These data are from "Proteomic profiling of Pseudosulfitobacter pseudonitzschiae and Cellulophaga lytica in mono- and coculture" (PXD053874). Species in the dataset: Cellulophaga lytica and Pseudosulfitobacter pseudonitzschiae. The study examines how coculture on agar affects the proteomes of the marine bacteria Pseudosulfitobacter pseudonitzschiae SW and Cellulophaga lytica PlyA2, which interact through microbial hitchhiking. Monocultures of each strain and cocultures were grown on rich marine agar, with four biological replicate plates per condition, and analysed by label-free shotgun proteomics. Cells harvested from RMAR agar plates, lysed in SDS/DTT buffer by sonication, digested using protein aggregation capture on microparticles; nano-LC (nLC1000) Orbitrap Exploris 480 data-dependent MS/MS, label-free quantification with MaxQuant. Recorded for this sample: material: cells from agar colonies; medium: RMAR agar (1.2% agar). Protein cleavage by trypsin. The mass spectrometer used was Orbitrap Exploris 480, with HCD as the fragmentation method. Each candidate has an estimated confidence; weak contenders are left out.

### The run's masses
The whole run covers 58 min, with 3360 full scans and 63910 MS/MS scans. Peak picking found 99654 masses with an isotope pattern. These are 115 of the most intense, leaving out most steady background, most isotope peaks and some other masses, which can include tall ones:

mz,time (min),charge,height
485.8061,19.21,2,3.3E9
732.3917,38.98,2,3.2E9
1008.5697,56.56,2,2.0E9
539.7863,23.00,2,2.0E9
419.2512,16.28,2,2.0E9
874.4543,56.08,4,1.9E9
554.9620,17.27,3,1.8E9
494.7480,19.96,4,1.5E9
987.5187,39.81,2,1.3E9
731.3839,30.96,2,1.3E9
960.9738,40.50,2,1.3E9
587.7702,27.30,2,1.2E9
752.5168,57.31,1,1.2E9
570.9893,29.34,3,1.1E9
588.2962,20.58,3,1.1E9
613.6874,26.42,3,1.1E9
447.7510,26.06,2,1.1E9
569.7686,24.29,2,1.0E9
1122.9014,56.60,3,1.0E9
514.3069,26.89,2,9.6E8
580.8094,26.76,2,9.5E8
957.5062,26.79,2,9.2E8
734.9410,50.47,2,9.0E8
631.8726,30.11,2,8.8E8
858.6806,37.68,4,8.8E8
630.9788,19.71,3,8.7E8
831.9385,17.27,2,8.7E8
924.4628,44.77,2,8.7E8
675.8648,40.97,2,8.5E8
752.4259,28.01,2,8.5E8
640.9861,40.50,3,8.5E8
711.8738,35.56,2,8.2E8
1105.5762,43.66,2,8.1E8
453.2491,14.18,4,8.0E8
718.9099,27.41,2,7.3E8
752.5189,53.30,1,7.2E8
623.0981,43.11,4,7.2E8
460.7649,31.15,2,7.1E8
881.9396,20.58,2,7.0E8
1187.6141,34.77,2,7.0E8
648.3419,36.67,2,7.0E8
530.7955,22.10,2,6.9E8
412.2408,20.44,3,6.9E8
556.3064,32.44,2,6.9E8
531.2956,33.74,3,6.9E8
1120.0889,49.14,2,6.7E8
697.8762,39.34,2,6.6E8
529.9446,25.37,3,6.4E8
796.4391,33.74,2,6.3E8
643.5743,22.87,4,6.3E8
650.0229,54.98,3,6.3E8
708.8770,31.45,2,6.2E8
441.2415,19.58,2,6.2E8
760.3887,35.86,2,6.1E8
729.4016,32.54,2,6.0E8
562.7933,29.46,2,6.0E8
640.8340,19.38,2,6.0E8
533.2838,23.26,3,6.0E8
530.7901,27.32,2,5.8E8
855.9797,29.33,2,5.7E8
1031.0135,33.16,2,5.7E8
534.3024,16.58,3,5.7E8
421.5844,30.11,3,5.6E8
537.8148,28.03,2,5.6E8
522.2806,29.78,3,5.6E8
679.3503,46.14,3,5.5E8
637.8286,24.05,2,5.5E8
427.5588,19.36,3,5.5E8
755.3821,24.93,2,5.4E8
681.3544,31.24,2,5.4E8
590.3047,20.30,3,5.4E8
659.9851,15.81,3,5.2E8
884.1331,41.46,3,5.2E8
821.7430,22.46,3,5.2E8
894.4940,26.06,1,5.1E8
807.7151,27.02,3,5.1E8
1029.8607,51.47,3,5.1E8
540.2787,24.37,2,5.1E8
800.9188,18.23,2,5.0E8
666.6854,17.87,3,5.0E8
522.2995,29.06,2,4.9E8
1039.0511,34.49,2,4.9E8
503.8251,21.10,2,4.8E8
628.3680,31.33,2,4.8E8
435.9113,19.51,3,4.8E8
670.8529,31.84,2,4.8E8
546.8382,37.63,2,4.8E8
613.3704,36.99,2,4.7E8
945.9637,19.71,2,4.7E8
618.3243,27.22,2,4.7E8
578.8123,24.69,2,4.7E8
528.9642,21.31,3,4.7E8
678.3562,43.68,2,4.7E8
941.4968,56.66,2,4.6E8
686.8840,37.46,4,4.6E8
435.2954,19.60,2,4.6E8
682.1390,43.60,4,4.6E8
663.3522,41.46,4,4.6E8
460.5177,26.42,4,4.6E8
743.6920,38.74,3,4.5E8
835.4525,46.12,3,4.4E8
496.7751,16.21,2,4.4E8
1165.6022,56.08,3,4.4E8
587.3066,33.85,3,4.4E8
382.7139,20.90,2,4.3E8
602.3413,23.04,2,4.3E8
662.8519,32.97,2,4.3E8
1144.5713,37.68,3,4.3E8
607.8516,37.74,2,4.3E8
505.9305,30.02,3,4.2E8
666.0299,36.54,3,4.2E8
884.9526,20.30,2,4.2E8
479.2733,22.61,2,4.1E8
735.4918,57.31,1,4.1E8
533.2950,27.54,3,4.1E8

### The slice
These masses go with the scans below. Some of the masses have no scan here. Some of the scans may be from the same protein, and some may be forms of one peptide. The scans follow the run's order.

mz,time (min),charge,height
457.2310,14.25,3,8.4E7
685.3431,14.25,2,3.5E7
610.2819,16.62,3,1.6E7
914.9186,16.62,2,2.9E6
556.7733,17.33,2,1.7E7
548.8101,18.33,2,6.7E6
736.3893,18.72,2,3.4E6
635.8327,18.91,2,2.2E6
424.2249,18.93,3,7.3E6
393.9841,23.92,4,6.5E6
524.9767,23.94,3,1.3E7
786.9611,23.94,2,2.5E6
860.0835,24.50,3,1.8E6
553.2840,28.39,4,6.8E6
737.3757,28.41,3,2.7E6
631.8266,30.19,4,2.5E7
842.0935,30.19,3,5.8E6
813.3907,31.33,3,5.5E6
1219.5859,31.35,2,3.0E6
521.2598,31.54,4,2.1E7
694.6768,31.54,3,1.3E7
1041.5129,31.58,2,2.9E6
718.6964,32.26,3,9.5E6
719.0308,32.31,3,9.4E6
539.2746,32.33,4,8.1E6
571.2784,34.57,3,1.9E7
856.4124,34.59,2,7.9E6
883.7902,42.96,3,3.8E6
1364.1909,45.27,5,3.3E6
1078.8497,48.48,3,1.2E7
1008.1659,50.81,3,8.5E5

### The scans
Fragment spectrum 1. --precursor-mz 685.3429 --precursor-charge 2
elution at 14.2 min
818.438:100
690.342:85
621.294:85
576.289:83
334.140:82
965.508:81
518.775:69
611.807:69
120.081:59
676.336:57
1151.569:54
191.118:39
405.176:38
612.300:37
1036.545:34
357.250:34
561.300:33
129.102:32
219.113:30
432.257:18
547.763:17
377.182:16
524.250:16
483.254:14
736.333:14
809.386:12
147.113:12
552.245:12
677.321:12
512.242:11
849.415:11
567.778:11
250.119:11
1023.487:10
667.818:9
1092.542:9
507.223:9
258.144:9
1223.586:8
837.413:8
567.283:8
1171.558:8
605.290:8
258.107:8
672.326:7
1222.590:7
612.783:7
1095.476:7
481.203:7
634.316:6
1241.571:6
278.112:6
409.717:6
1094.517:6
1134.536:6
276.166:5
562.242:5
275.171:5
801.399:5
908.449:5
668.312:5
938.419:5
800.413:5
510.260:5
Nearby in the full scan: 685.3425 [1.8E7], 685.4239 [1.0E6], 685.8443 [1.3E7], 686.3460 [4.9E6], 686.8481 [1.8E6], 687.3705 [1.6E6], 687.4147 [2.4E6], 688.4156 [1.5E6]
Proposed sequence: FADAFKEEREK
How sure: very strong
Next best: none in contention
From: Linalool 8-monooxygenase (Celly_2485, F0RI21)
Peaks accounted for: y6 818.44, y5 690.34, y9++ 576.29, b3 334.14, y7 965.51, y8++ 518.78, y10++ 611.81, F immonium 120.08, prec-H2O++ 676.34, y9 1151.57, a2 191.12, b4 405.18, y8 1036.55, y4 561.30, y1-H2O 129.10, b2 219.11, y3 432.26, b9++ 547.76, a4 377.18, a5 524.25, y7++ 483.25, b7 809.39, y1 147.11, b5 552.25, y9-NH3++ 567.78, y2-H2O 258.14, y9-H2O++ 567.28, int(ADA) 258.11, y5-H2O 672.33, y9-NH3 1134.54, b8 938.42, y8-NH3++ 510.26
Probably co-isolated: NYDKLMSQDQK (2+), giving y2 275.17, b2 278.11, y5 605.29, b5 634.32, y6 736.33, y7 849.42, y9 1092.54, b9 1095.48

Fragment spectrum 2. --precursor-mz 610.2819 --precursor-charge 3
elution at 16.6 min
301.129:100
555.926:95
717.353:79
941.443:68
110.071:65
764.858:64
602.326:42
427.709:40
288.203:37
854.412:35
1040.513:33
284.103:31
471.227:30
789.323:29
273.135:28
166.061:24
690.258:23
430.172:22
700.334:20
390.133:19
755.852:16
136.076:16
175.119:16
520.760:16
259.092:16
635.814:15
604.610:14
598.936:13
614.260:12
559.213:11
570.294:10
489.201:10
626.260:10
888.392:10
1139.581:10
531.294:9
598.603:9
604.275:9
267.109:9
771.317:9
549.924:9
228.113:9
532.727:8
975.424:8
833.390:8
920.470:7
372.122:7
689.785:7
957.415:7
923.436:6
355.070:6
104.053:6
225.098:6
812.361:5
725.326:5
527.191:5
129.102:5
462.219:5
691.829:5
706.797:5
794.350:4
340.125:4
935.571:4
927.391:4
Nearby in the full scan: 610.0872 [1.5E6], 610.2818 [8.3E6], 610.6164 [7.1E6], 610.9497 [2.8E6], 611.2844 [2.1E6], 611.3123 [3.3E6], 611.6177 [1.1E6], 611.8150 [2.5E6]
Proposed sequence: YHEEMVVSHDANEIR
How sure: very strong
Next best: none in contention
From: Thymidine kinase (tdk, F0RG46)
Peaks accounted for: b2 301.13, y14+++ 555.93, y6 717.35, y8 941.44, H immonium 110.07, y13++ 764.86, y5 602.33, y7++ 427.71, y2 288.20, y7 854.41, y9 1040.51, y8++ 471.23, b6 789.32, a2 273.14, b5 690.26, b3 430.17, y12++ 700.33, int(EEM) 390.13, y13-H2O++ 755.85, Y immonium 136.08, y1 175.12, y9++ 520.76, int(EE) 259.09, y11++ 635.81, prec-NH3+++ 604.61, b10++ 614.26, b4 559.21, y10++ 570.29, int(EEMV) 489.20, b7 888.39, y10 1139.58, y4 531.29, prec-H2O+++ 604.28, int(HE) 267.11, b13++ 771.32, b8 975.42, y14++ 833.39, int(EEM-H2O) 372.12, b8-H2O 957.42, y8-H2O 923.44, M immonium 104.05, int(SH) 225.10, int(HEEM) 527.19, y8-H2O++ 462.22, y12-NH3++ 691.83, b12++ 706.80, int(SHD) 340.13

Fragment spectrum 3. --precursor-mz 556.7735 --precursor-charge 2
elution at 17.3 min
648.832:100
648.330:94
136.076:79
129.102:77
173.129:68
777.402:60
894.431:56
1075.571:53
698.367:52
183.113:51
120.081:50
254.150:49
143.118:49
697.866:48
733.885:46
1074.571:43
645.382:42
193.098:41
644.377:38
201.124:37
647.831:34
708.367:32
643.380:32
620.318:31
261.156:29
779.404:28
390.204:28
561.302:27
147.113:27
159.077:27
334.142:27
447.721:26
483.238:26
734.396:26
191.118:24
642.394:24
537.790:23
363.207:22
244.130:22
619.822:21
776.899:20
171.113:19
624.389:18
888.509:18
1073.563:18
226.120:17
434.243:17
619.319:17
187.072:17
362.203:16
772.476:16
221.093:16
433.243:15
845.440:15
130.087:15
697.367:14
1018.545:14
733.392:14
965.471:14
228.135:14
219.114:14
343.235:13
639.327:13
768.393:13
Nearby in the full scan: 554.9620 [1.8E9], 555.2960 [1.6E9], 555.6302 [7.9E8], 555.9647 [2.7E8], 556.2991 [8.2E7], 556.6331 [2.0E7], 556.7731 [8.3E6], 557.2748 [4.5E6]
Compared with scan 1, the neutral mass is about 257.14 Da lighter. Shared peaks include scan 1's b2 and b3. Moved by the same mass, divided by the ion's charge: scan 1's y6 to 561.30 (y4 here), y7 to 708.37 (y5 here), y8 to 779.40 (y6 here), y8++ to 390.20 (y6++ here), y9 to 894.43 (y7 here).
Proposed sequence: FADAFKEER
How sure: very strong
Next best: none in contention
From: Linalool 8-monooxygenase (Celly_2485, F0RI21)
Peaks accounted for: y7 894.43, F immonium 120.08, y5 708.37, y6 779.40, y6++ 390.20, y4 561.30, b3 334.14, y7++ 447.72, y8++ 483.24, a2 191.12, y8 965.47, b2 219.11

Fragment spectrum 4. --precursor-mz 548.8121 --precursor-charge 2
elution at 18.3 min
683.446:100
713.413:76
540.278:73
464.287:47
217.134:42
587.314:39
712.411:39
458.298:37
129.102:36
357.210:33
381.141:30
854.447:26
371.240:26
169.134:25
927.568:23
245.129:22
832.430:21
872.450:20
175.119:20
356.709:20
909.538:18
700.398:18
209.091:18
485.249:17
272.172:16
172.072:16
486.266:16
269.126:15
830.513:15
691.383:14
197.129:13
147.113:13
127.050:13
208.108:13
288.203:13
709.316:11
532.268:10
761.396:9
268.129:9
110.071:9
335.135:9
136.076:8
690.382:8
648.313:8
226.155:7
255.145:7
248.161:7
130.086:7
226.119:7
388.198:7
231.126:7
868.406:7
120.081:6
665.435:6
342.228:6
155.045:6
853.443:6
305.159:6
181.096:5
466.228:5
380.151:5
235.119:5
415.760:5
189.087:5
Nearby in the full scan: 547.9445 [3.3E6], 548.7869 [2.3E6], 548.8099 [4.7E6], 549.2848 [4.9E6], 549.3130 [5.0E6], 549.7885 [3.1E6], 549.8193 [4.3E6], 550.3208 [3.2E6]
Proposed sequence: STPVPAAANIR
How sure: strong
Next best: none in contention
From: Thymidine kinase (tdk, F0RG46)
Peaks accounted for: y7 712.41, y1 175.12, y7++ 356.71, y2 288.20, b3-H2O 268.13, b2 189.09
Probably co-isolated: QPGDITDVPR (2+), giving b2 226.12, y2 272.17, y3 371.24, y4 486.27, y5 587.31, y6 700.40, y8 872.45

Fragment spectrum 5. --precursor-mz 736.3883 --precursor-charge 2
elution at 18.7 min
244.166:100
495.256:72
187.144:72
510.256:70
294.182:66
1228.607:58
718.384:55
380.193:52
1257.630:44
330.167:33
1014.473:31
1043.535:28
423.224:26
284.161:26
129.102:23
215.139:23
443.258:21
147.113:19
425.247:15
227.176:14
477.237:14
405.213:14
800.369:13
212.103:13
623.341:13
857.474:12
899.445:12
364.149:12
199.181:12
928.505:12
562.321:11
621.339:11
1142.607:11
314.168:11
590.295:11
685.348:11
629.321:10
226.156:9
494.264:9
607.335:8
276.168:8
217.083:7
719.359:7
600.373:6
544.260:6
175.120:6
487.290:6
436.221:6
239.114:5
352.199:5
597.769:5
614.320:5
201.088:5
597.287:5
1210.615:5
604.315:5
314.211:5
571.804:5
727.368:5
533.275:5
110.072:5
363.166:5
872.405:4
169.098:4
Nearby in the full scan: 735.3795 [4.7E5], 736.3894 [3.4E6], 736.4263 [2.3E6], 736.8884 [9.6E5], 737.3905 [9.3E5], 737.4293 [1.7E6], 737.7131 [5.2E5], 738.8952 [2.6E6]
Proposed sequence: TIDVDAEQIKDPK
How sure: very strong
Next best: none in contention
From: Thymidine kinase (tdk, F0RG46)
Peaks accounted for: y2 244.17, a2 187.14, b11 1228.61, y11 1257.63, b3 330.17, y9 1043.54, y1-H2O 129.10, b2 215.14, y1 147.11, y7 857.47, y8 928.51, y10 1142.61, y11++ 629.32, y2-H2O 226.16, y5 600.37, b5 544.26, y4 487.29, b6-H2O 597.29, y10++ 571.80, b8 872.41

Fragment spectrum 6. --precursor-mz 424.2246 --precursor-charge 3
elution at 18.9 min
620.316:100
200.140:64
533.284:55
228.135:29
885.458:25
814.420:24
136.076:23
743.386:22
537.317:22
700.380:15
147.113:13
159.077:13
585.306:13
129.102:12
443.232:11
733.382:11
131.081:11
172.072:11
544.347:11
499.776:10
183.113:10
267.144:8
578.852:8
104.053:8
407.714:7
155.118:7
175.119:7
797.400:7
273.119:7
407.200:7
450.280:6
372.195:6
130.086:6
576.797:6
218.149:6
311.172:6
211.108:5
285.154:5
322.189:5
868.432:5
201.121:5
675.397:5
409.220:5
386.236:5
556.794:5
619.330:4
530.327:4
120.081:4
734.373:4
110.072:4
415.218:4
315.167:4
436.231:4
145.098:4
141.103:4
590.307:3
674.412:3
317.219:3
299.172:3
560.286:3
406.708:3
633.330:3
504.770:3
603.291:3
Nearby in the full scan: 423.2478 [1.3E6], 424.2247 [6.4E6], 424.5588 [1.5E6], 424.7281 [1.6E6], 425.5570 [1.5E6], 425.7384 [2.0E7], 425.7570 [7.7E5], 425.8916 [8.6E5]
Proposed sequence: TGNLANYSFRK
How sure: very strong
Next best: none in contention
From: Thymidine kinase (tdk, F0RG46)
Peaks accounted for: y7 885.46, y6 814.42, Y immonium 136.08, y4 537.32, y5 700.38, y1 147.11, b2 159.08, y10++ 585.31, y1-H2O 129.10, y7++ 443.23, a2 131.08, y8++ 499.78, y6++ 407.71, y6-NH3 797.40, b3 273.12, y3 450.28, y1-NH3 130.09, y10-NH3++ 576.80, int(GNL) 285.15, y7-NH3 868.43, y9++ 556.79, F immonium 120.08, int(NLA) 299.17

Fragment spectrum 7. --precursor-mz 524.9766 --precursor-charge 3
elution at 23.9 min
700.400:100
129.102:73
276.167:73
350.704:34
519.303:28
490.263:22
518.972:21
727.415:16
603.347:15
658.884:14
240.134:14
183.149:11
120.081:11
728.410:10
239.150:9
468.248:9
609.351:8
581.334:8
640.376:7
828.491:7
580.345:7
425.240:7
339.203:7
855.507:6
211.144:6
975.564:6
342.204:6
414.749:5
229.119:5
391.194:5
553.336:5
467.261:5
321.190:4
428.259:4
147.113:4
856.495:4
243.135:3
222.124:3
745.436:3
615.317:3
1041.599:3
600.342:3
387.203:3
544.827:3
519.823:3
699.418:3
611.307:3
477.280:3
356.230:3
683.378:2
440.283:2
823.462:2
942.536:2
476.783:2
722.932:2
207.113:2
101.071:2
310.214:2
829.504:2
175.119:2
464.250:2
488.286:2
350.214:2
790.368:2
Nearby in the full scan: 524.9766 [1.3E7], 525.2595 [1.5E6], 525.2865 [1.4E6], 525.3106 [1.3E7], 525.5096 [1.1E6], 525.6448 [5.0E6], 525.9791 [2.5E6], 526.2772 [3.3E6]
Proposed sequence: QKVEIFKPIVDTR
How sure: very strong
Next best: none in contention
From: Thymidine kinase (tdk, F0RG46)
Peaks accounted for: y6 700.40, y2 276.17, y6++ 350.70, prec-NH3+++ 519.30, y4 490.26, prec-H2O+++ 518.97, b6-H2O 727.42, y5 603.35, y11++ 658.88, b2-NH3 240.13, int(PI-CO) 183.15, b2-H2O++ 120.08, b2-H2O 239.15, b4-NH3 468.25, y10++ 609.35, b5-NH3 581.33, b11-H2O++ 640.38, y7 828.49, b5-H2O 580.35, int(PIVD) 425.24, b3-NH3 339.20, b7-H2O 855.51, int(PI) 211.14, y8 975.56, int(VEI) 342.20, y7++ 414.75, int(VE) 229.12, y3 391.19, b4-H2O 467.26, b7-H2O++ 428.26, b7-NH3 856.50, int(EI) 243.14, y10-H2O++ 600.34, y9++ 544.83, b8-NH3++ 477.28, b3 356.23, y6-NH3 683.38, b8-H2O++ 476.78, y12++ 722.93, a1 101.07, int(PIV) 310.21, y1 175.12, y8++ 488.29

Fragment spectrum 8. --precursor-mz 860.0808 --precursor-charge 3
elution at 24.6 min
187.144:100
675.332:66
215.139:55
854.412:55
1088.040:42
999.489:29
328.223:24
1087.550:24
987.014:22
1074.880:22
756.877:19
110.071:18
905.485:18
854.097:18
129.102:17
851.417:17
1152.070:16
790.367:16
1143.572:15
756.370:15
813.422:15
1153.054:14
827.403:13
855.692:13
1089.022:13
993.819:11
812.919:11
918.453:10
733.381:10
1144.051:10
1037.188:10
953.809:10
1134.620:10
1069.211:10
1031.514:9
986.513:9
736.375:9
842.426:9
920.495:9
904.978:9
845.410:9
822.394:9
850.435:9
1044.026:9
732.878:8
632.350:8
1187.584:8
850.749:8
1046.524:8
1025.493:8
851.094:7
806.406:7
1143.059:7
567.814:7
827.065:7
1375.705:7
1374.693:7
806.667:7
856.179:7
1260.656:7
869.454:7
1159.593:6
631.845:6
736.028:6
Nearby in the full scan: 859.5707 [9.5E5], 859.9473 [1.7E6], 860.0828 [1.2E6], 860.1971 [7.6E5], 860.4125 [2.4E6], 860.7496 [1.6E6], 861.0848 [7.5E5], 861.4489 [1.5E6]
Proposed sequence: not identified
Seems to contain ions of: TILLHKENNAQSDYAIIHNTLQKDPTNSEK (4+), giving b2 215.14, b3 328.22, y6 675.33, y8 918.45, b10 1134.62, y10 1159.59, y12 1374.69

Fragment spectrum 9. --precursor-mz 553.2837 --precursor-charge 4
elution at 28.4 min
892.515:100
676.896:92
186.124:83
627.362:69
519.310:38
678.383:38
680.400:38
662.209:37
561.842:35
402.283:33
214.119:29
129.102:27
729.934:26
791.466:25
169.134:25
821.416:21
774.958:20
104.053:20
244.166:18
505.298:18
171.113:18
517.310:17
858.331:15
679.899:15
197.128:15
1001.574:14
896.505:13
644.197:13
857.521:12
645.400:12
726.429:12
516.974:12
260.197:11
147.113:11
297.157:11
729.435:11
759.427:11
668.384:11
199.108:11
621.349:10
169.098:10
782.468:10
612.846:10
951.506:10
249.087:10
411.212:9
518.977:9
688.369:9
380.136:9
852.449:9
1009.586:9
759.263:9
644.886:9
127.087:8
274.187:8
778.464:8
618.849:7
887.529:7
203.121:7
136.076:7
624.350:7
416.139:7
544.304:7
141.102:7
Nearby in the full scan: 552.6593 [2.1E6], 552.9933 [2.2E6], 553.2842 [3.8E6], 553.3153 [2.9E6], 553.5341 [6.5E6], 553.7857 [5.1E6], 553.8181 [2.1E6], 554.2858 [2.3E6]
Proposed sequence: MDDQGDPVVMLLNHKDVRK
How sure: very strong
Next best: none in contention
From: Linalool 8-monooxygenase (Celly_2485, F0RI21)
Peaks accounted for: y11++ 676.90, y10++ 627.36, b6 662.21, y9++ 561.84, y3 402.28, y1-H2O 129.10, y13++ 774.96, M immonium 104.05, y8++ 505.30, y4 517.31, b8 858.33, y7 896.51, b6-H2O 644.20, y5 645.40, y12++ 726.43, y13+++ 516.97, y1 147.11, y11-NH3++ 668.38, y6 782.47, y8 1009.59, b7 759.26, y10-NH3++ 618.85, int(DDQG) 416.14

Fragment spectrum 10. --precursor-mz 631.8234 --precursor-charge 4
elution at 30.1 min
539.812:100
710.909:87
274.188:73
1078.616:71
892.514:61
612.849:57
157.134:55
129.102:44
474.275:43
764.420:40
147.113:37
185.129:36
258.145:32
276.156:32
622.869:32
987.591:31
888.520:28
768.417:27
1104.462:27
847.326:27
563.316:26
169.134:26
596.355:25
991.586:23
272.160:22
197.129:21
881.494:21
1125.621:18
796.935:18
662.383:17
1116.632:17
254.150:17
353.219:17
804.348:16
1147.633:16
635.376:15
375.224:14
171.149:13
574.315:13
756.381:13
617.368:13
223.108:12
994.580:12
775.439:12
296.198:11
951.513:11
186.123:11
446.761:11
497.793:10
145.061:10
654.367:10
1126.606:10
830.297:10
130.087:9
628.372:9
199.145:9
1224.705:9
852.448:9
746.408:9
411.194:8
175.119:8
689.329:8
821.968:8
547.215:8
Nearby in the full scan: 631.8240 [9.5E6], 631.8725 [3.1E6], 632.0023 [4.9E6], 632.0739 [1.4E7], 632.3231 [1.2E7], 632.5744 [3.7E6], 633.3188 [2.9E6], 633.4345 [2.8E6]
Proposed sequence: SGIGKMDDQGDPVVMLLNHKDVR
How sure: very strong
Next best: none in contention
From: Linalool 8-monooxygenase (Celly_2485, F0RI21)
Peaks accounted for: y12++ 710.91, y2 274.19, y10++ 612.85, y12+++ 474.28, b3 258.15, y6 768.42, b11 1104.46, y9++ 563.32, y7 881.49, y9 1125.62, y14++ 796.94, y11++ 662.38, y15+++ 574.32, y20+++ 756.38, y8 994.58, int(PVV) 296.20, y8++ 497.79, b2 145.06, y5 654.37, y15-NH3++ 852.45, y1 175.12, b7 689.33
Probably co-isolated: ALSVKEFLVEK (2+), giving y1 147.11, b2 185.13, b3 272.16, y2 276.16, y3 375.22, b6 628.37, y5 635.38, y6 764.42, b7 775.44, b8 888.52, y7 892.51, b9 987.59, y8 991.59, y9 1078.62, b10 1116.63

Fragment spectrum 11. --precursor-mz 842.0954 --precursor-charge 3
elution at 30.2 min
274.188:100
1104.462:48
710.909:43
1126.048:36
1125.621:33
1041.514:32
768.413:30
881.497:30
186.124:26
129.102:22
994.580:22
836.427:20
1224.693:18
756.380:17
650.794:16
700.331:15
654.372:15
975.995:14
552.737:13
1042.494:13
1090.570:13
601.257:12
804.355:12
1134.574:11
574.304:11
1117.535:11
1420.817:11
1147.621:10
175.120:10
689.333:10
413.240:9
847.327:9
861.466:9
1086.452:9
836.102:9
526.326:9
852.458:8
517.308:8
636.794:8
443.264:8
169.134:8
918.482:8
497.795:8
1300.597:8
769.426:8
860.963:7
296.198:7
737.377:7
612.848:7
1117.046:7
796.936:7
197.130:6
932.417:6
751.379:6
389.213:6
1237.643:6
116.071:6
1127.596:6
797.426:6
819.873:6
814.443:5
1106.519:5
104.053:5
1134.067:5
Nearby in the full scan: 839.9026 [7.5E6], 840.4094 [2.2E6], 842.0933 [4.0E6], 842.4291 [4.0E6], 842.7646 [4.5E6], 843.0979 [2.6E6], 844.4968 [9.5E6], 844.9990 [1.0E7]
The same neutral mass as scan 10, at another charge and at about the same time. The peaks in common include scan 10's y7, y8, y8++, y9, y10++, y12++, y14++ and y20+++.
Proposed sequence: SGIGKMDDQGDPVVMLLNHKDVR
How sure: very strong
Next best: none in contention
From: Linalool 8-monooxygenase (Celly_2485, F0RI21)
Peaks accounted for: y2 274.19, b11 1104.46, y12++ 710.91, b21++ 1126.05, y9 1125.62, y18++ 1041.51, y6 768.41, y7 881.50, int(GK) 186.12, y8 994.58, prec-NH3+++ 836.43, y10 1224.69, y20+++ 756.38, b13++ 650.79, b14++ 700.33, y5 654.37, y17++ 976.00, b11++ 552.74, b12++ 601.26, b8 804.36, y20++ 13C 1134.57, b6 574.30, b21-NH3++ 1117.54, y12 1420.82, y1 175.12, b7 689.33, y15++ 13C 861.47, b11-H2O 1086.45, prec-H2O+++ 836.10, y15-NH3++ 852.46, y4 517.31, b5 443.26, int(PV-CO) 169.13, y16++ 918.48, y8++ 497.80, b13 1300.60, y15++ 860.96, int(PVV) 296.20, y10++ 612.85, b21-H2O++ 1117.05, y14++ 796.94, int(PV) 197.13, b9 932.42, y6-NH3 751.38, y3 389.21, M immonium 104.05, y20++ 1134.07

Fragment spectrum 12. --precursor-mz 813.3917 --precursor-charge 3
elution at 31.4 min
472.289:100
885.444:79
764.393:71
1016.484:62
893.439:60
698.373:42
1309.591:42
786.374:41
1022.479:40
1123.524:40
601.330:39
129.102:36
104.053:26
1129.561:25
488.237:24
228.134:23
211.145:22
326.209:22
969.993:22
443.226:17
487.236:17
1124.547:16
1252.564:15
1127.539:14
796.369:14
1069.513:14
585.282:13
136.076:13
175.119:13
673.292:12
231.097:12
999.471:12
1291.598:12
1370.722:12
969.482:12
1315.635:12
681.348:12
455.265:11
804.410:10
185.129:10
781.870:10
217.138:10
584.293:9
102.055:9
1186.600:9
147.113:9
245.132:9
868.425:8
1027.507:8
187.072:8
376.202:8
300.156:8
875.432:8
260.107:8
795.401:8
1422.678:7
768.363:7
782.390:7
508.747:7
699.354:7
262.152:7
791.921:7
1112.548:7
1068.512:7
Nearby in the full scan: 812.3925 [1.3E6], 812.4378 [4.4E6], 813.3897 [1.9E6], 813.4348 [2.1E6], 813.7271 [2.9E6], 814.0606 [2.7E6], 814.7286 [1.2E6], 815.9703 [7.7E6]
Proposed sequence: KSNNDNLVMLGETEEYEPLSR
How sure: very strong
Next best: none in contention
From: Thymidine kinase (tdk, F0RG46)
Peaks accounted for: y4 472.29, b8 885.44, y6 764.39, b9 1016.48, y7 893.44, y11 1309.59, b7 786.37, y8 1022.48, y9 1123.52, y5 601.33, M immonium 104.05, b10 1129.56, y4-NH3++ 228.13, int(PL) 211.15, b8++ 443.23, y10 1252.56, b11-NH3++ 585.28, Y immonium 136.08, y1 175.12, b6 673.29, int(ET) 231.10, b12 1315.64, y4-NH3 455.27, int(ML-CO) 217.14, E immonium 102.06, b11 1186.60, int(ML) 245.13, b8-NH3 868.43, int(GE) 187.07, int(LGE) 300.16, y7-H2O 875.43, y12 1422.68, b7-H2O 768.36, b9++ 508.75, y2 262.15, b10-NH3 1112.55

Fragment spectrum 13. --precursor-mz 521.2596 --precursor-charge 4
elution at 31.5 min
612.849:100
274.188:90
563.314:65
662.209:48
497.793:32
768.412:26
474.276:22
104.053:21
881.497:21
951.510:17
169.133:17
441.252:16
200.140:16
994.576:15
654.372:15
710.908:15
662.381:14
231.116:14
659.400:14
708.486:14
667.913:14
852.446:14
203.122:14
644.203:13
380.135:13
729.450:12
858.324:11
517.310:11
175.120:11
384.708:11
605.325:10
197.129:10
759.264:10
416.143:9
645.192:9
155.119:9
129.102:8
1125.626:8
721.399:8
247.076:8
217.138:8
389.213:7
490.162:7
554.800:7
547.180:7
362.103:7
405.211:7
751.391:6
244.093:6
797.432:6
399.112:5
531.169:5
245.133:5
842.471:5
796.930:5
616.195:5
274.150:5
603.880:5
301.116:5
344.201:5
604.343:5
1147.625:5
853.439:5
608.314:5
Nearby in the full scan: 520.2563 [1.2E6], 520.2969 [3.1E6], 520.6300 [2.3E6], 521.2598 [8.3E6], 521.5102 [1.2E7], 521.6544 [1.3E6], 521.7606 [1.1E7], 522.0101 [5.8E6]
Compared with scan 9, the neutral mass is about 128.10 Da lighter. Shared peaks include scan 9's b6, b7 and b8. Moved by the same mass: scan 9's y3 to 274.19 (y2 here), y4 to 389.21 (y3 here), y5 to 517.31 (y4 here), y6 to 654.37 (y5 here), y7 to 768.41 (y6 here).
Proposed sequence: MDDQGDPVVMLLNHKDVR
How sure: very strong
Next best: none in contention
From: Linalool 8-monooxygenase (Celly_2485, F0RI21)
Peaks accounted for: y10++ 612.85, y2 274.19, y9++ 563.31, b6 662.21, y8++ 497.79, y6 768.41, y12+++ 474.28, M immonium 104.05, y7 881.50, int(PV-CO) 169.13, y7++ 441.25, y8 994.58, y5 654.37, y12++ 710.91, y11++ 662.38, int(VM) 231.12, y15-NH3++ 852.45, int(VM-CO) 203.12, b6-H2O 644.20, b8 858.32, y4 517.31, y1 175.12, y6++ 384.71, int(PV) 197.13, b7 759.26, int(DDQG) 416.14, b6-NH3 645.19, y9 1125.63, b2 247.08, int(ML-CO) 217.14, y3 389.21, b4 490.16, y9-NH3++ 554.80, b5 547.18, b3 362.10, y6-NH3 751.39, int(DQ) 244.09, y14++ 13C 797.43, int(ML) 245.13, y14++ 796.93, int(DQG) 301.12, int(VML) 344.20, y10-NH3++ 604.34

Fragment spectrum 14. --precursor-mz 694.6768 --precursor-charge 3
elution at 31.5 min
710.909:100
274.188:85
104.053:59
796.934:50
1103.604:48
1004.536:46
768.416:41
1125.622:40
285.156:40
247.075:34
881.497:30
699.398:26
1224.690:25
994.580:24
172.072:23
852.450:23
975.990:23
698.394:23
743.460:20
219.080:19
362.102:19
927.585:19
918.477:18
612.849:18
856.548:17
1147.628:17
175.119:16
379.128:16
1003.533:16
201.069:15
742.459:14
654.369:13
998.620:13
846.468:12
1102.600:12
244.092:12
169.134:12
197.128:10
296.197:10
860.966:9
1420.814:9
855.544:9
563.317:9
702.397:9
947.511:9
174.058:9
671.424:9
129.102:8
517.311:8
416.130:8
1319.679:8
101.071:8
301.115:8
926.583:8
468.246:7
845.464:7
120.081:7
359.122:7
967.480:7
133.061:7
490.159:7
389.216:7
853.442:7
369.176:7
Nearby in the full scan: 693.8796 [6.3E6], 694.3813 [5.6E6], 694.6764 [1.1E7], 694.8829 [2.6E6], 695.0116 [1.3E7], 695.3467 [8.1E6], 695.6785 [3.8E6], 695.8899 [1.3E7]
The same neutral mass as scan 13, at another charge and at about the same time. The peaks in common include scan 13's y6, y7, y8, y9, y9++, y10++, y12++ and y14++.
Proposed sequence: MDDQGDPVVMLLNHKDVR
How sure: very strong
Next best: none in contention
From: Linalool 8-monooxygenase (Celly_2485, F0RI21)
Peaks accounted for: y12++ 710.91, y2 274.19, M immonium 104.05, y14++ 796.93, y6 768.42, y9 1125.62, b2 247.08, y7 881.50, y10 1224.69, y8 994.58, y15-NH3++ 852.45, y17++ 975.99, a2 219.08, b3 362.10, y16++ 918.48, y10++ 612.85, y1 175.12, y5 654.37, int(DQ) 244.09, int(PV-CO) 169.13, int(PV) 197.13, int(PVV) 296.20, y15++ 860.97, y12 1420.81, y9++ 563.32, y12-NH3++ 702.40, y4 517.31, Q immonium 101.07, int(DQG) 301.12, int(DDQ) 359.12, y17-NH3++ 967.48, b4 490.16, y3 389.22, int(GDPV) 369.18
Probably co-isolated: NGIVGTFPALNQR (2+), giving b2 172.07, b3 285.16, y6 698.39, y7 845.46, y9 1003.53, y10 1102.60

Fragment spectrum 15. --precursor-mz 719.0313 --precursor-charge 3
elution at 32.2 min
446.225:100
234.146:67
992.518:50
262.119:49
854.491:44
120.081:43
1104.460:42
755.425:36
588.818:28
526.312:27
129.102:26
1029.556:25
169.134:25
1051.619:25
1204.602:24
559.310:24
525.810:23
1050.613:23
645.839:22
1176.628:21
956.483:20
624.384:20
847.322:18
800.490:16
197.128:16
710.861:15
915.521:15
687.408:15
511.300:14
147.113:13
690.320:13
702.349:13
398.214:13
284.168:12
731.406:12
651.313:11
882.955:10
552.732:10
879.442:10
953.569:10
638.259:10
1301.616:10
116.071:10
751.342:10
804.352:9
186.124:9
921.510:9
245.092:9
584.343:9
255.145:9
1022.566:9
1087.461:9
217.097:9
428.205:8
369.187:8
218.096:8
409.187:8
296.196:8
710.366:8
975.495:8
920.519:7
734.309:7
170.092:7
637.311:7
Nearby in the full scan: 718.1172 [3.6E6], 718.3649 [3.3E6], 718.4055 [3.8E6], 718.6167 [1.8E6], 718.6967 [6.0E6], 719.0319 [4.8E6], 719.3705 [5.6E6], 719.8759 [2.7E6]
Proposed sequence: SGIGKMDDQGDPVVMLLNHK as its M+1 isotope
How sure: very strong
Next best: none in contention
From: Linalool 8-monooxygenase (Celly_2485, F0RI21)
Peaks accounted for: y7 854.49, b11 1104.46, y6 755.43, y9++ 13C 526.31, y1-H2O 129.10, y9 13C 1051.62, y9++ 525.81, y9 1050.61, y5 624.38, y4 511.30, y1 147.11, y3 398.21, y2 284.17, b11++ 552.73, y8 953.57, b8 804.35, int(PVV) 296.20

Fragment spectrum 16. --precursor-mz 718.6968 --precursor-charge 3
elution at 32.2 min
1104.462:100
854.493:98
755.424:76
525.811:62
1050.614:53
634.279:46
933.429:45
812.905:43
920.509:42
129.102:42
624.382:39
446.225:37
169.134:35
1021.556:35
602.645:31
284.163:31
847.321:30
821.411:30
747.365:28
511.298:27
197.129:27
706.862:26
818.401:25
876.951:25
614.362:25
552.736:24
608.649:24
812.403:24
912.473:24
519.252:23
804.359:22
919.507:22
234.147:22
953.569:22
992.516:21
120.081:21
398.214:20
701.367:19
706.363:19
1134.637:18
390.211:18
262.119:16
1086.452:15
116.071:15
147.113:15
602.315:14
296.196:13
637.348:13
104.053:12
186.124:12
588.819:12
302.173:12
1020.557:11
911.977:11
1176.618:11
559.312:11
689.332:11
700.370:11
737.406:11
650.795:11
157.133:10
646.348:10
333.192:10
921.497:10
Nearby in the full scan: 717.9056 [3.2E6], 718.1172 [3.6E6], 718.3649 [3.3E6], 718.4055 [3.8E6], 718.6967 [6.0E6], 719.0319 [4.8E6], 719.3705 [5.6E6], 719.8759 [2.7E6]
Relative to scan 11, this peptide measures about 370.20 Da lighter. Shared peaks include scan 11's b7, b8, b11, b11++ and b13++. Moved by the same mass: that scan's y4 to 147.11 (y1 here), y6 to 398.21 (y3 here), y7 to 511.30 (y4 here), y8 to 624.38 (y5 here), y9 to 755.42 (y6 here).
Proposed sequence: SGIGKMDDQGDPVVMLLNHK
How sure: very strong
Next best: none in contention
From: Linalool 8-monooxygenase (Celly_2485, F0RI21)
Peaks accounted for: b11 1104.46, y7 854.49, y6 755.42, y9++ 525.81, y9 1050.61, y1-H2O 129.10, y5 624.38, y4 511.30, b11++ 552.74, b8 804.36, y8 953.57, y3 398.21, b11-H2O 1086.45, y1 147.11, int(PVV) 296.20, M immonium 104.05, b7 689.33, b13++ 650.80

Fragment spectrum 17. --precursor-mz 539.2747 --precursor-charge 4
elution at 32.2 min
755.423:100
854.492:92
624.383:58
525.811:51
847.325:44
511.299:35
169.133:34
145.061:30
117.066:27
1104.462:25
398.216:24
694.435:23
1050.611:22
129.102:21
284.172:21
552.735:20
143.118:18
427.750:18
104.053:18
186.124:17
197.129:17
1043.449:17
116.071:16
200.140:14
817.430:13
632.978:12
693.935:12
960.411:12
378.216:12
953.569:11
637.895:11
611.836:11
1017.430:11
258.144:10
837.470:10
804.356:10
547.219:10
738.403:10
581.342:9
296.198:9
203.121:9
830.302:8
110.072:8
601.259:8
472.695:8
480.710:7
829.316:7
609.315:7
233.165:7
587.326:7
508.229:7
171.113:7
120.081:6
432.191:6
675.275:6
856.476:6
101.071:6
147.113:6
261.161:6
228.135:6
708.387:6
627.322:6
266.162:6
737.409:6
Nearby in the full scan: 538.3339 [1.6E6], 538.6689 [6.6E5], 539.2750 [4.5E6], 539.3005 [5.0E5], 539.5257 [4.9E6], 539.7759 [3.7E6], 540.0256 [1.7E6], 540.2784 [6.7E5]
Same neutral mass as scan 16, at another charge and at about the same time. The peaks in common include scan 16's y3, y4, y5, y6, y7, y8, y9 and y9++.
Proposed sequence: SGIGKMDDQGDPVVMLLNHK
How sure: very strong
Next best: none in contention
From: Linalool 8-monooxygenase (Celly_2485, F0RI21)
Peaks accounted for: y6 755.42, y7 854.49, y5 624.38, y9++ 525.81, y4 511.30, int(PV-CO) 169.13, b2 145.06, a2 117.07, b11 1104.46, y3 398.22, y9 1050.61, y1-H2O 129.10, y2 284.17, b11++ 552.74, int(GI-CO) 143.12, y7++ 427.75, M immonium 104.05, int(GK) 186.12, int(PV) 197.13, int(LN-CO) 200.14, y17+++ 632.98, y6++ 378.22, y8 953.57, y11++ 611.84, b3 258.14, y7-NH3 837.47, b8 804.36, y6-NH3 738.40, int(PVV) 296.20, H immonium 110.07, b12++ 601.26, int(GI) 171.11, int(GKMD) 432.19, Q immonium 101.07, y1 147.11, int(LN) 228.14, y2-H2O 266.16

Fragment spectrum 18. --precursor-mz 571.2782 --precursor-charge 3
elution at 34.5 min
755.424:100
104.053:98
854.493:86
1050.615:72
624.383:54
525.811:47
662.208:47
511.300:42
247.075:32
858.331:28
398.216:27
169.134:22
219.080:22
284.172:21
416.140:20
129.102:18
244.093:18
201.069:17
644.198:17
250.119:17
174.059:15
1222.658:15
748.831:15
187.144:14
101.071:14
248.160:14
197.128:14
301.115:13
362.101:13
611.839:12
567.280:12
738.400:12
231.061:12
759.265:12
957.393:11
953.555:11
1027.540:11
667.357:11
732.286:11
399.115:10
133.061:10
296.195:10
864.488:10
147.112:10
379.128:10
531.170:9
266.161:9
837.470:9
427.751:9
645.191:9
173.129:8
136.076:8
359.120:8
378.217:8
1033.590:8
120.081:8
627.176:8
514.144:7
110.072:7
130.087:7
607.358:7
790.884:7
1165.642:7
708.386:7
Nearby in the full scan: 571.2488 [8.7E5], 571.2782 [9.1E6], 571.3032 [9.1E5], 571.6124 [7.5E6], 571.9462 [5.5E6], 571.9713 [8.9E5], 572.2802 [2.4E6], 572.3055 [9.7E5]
Against scan 14, this peptide measures about 370.20 Da lighter. The peaks in common include that scan's b2 and b3. Moved by the same mass: scan 14's y4 to 147.11 (y1 here), y5 to 284.17 (y2 here), y6 to 398.22 (y3 here), y7 to 511.30 (y4 here), y8 to 624.38 (y5 here).
Proposed sequence: MDDQGDPVVMLLNHK
How sure: very strong
Next best: none in contention
From: Linalool 8-monooxygenase (Celly_2485, F0RI21)
Peaks accounted for: y6 755.42, M immonium 104.05, y7 854.49, y9 1050.62, y5 624.38, y9++ 525.81, b6 662.21, y4 511.30, b2 247.08, b8 858.33, y3 398.22, int(PV-CO) 169.13, a2 219.08, y2 284.17, int(DDQG) 416.14, y1-H2O 129.10, int(DQ) 244.09, b6-H2O 644.20, y11 1222.66, Q immonium 101.07, int(PV) 197.13, int(DQG) 301.12, b3 362.10, y11++ 611.84, y6-NH3 738.40, int(DD) 231.06, b7 759.27, b9 957.39, y8 953.56, y12-NH3++ 667.36, int(PVV) 296.20, y1 147.11, y2-H2O 266.16, y7-NH3 837.47, y7++ 427.75, int(DDQ) 359.12, y6++ 378.22, y9-NH3 1033.59, H immonium 110.07, y1-NH3 130.09, y5-NH3 607.36, y14++ 790.88, y10 1165.64

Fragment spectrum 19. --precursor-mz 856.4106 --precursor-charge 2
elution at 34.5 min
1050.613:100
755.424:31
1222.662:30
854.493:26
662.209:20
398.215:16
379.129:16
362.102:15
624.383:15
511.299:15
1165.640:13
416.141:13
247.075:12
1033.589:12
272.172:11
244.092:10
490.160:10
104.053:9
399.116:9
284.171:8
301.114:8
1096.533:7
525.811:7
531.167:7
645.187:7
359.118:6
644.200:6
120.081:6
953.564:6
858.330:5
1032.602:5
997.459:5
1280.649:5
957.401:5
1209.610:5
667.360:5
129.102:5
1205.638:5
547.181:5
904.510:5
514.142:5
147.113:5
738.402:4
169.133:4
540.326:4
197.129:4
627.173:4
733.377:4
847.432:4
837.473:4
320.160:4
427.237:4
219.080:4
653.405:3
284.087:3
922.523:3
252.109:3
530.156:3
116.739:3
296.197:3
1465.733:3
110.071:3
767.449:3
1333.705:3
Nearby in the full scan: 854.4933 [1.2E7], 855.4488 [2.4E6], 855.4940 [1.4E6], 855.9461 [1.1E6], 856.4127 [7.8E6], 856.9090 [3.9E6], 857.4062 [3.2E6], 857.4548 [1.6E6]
Same neutral mass as scan 18, at another charge and at about the same time. Shared peaks include that scan's y5, y6, y7, y8, y9, y9++, y10 and y11.
Proposed sequence: MDDQGDPVVMLLNHK
How sure: very strong
Next best: none in contention
From: Linalool 8-monooxygenase (Celly_2485, F0RI21)
Peaks accounted for: y9 1050.61, y6 755.42, y11 1222.66, y7 854.49, b6 662.21, y3 398.22, b3 362.10, y5 624.38, y4 511.30, y10 1165.64, int(DDQG) 416.14, b2 247.08, y9-NH3 1033.59, int(DQ) 244.09, b4 490.16, M immonium 104.05, y2 284.17, int(DQG) 301.11, y9++ 525.81, b6-NH3 645.19, int(DDQ) 359.12, b6-H2O 644.20, y8 953.56, b8 858.33, b9 957.40, y1-H2O 129.10, y11-NH3 1205.64, b5 547.18, y1 147.11, y6-NH3 738.40, int(PV-CO) 169.13, int(PVVML) 540.33, int(PV) 197.13, y13++ 733.38, y7-NH3 837.47, int(PVVM) 427.24, a2 219.08, int(PVVMLL) 653.41, int(NH) 252.11, b5-NH3 530.16, int(PVV) 296.20, H immonium 110.07, y12-NH3 1333.71
Probably co-isolated: TAFIALVEYTDGEKR (2+), giving b3 320.16, y8 997.46, y9 1096.53, y10 1209.61, y11 1280.65

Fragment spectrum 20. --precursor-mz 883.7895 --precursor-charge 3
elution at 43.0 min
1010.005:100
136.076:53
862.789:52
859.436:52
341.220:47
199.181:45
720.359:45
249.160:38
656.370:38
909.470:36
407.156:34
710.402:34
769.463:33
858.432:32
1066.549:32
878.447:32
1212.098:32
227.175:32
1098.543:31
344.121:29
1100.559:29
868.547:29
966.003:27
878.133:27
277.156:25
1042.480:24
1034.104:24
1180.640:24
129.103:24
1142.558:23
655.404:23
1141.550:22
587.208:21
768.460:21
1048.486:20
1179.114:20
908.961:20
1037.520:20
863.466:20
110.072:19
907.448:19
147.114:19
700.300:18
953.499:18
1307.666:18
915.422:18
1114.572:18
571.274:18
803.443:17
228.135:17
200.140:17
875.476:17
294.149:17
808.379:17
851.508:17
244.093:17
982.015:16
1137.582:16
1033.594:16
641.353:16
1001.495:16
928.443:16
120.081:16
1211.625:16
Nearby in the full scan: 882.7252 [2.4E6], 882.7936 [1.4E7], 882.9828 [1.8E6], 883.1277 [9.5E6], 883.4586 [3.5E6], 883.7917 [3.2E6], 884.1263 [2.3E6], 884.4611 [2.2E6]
Proposed sequence: no reliable match

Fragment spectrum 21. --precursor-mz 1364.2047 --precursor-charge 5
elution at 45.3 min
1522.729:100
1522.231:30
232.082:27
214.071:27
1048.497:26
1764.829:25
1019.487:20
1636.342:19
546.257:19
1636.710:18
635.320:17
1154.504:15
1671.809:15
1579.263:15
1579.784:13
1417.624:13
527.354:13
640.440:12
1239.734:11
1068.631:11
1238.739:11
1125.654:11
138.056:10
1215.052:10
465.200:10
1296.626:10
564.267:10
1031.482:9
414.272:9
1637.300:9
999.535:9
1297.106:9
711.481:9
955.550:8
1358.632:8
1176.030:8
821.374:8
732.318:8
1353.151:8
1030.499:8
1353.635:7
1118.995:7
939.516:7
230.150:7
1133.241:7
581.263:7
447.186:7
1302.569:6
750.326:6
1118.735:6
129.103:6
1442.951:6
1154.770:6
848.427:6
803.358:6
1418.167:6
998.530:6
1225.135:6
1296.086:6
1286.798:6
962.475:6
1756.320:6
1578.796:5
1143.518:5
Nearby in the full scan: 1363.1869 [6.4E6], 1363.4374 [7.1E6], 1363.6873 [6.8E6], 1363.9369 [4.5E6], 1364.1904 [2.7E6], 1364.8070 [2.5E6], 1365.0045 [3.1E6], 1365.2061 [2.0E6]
Proposed sequence: not identified

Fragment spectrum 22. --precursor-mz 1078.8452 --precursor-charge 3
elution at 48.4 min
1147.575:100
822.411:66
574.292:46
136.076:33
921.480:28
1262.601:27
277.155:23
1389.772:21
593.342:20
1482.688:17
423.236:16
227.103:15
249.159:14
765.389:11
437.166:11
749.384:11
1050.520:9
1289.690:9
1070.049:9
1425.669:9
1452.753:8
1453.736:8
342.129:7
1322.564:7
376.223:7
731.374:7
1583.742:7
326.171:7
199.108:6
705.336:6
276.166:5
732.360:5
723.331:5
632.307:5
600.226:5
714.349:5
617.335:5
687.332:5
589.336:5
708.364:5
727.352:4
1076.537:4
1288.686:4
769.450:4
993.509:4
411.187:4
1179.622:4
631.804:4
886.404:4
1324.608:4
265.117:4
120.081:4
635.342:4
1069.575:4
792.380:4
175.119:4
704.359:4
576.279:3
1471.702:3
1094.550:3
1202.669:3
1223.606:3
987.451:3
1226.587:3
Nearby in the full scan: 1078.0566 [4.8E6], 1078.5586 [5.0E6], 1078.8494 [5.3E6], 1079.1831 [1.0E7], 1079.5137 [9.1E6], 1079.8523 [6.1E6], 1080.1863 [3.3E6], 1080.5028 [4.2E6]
Proposed sequence: no peptide assigned

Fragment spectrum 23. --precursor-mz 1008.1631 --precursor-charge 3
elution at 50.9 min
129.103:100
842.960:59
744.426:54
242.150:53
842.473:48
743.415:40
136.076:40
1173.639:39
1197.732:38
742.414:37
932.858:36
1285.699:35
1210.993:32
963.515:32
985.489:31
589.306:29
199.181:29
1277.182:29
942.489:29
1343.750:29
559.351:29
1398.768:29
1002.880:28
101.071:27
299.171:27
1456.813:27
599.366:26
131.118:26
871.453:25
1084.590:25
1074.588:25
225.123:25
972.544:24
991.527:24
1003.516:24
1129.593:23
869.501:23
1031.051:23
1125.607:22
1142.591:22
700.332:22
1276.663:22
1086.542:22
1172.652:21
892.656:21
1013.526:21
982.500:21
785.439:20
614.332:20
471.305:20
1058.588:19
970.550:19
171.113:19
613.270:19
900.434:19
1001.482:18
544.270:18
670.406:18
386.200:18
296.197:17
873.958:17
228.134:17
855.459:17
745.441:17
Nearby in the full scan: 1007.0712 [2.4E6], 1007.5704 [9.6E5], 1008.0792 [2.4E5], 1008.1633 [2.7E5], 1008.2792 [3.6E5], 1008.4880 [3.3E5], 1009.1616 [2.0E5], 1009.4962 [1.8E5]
Proposed sequence: unassigned

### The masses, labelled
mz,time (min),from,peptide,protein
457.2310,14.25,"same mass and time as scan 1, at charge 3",FADAFKEEREK,Linalool 8-monooxygenase (F0RI21)
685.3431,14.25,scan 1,FADAFKEEREK,Linalool 8-monooxygenase (F0RI21)
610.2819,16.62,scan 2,YHEEMVVSHDANEIR,tdk
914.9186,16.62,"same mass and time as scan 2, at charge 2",YHEEMVVSHDANEIR,tdk
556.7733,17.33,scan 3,FADAFKEER,Linalool 8-monooxygenase (F0RI21)
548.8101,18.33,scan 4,STPVPAAANIR,tdk
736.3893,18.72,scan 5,TIDVDAEQIKDPK,tdk
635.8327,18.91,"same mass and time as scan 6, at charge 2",TGNLANYSFRK,tdk
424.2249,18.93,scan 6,TGNLANYSFRK,tdk
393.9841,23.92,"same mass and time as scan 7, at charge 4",QKVEIFKPIVDTR,tdk
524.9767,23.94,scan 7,QKVEIFKPIVDTR,tdk
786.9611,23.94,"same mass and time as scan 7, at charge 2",QKVEIFKPIVDTR,tdk
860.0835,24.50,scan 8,not assigned,-
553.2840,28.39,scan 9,MDDQGDPVVMLLNHKDVRK,Linalool 8-monooxygenase (F0RI21)
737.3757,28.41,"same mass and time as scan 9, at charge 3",MDDQGDPVVMLLNHKDVRK,Linalool 8-monooxygenase (F0RI21)
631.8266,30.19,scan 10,SGIGKMDDQGDPVVMLLNHKDVR,Linalool 8-monooxygenase (F0RI21)
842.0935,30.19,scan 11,SGIGKMDDQGDPVVMLLNHKDVR,Linalool 8-monooxygenase (F0RI21)
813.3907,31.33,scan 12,KSNNDNLVMLGETEEYEPLSR,tdk
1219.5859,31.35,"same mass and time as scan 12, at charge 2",KSNNDNLVMLGETEEYEPLSR,tdk
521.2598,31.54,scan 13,MDDQGDPVVMLLNHKDVR,Linalool 8-monooxygenase (F0RI21)
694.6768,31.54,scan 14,MDDQGDPVVMLLNHKDVR,Linalool 8-monooxygenase (F0RI21)
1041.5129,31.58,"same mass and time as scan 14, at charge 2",MDDQGDPVVMLLNHKDVR,Linalool 8-monooxygenase (F0RI21)
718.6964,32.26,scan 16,SGIGKMDDQGDPVVMLLNHK,Linalool 8-monooxygenase (F0RI21)
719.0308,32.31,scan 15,SGIGKMDDQGDPVVMLLNHK as its M+1 isotope,Linalool 8-monooxygenase (F0RI21)
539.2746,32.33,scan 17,SGIGKMDDQGDPVVMLLNHK,Linalool 8-monooxygenase (F0RI21)
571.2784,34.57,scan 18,MDDQGDPVVMLLNHK,Linalool 8-monooxygenase (F0RI21)
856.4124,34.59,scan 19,MDDQGDPVVMLLNHK,Linalool 8-monooxygenase (F0RI21)
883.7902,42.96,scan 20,not assigned,-
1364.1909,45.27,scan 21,not assigned,-
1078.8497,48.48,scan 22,not assigned,-
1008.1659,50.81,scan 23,not assigned,-

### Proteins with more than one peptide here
- Scans 1, 3, 9, 10, 11, 13, 14, 15, 16, 17, 18 and 19: 7 peptides of Linalool 8-monooxygenase (Celly_2485, F0RI21). These scans cover residues 6-40 of its 385 residues.
- Scans 2, 4, 5, 6, 7 and 12: 6 peptides of Thymidine kinase (tdk, F0RG46). These scans cover residues 43-81, 153-183 and 197-209 of its 214 residues.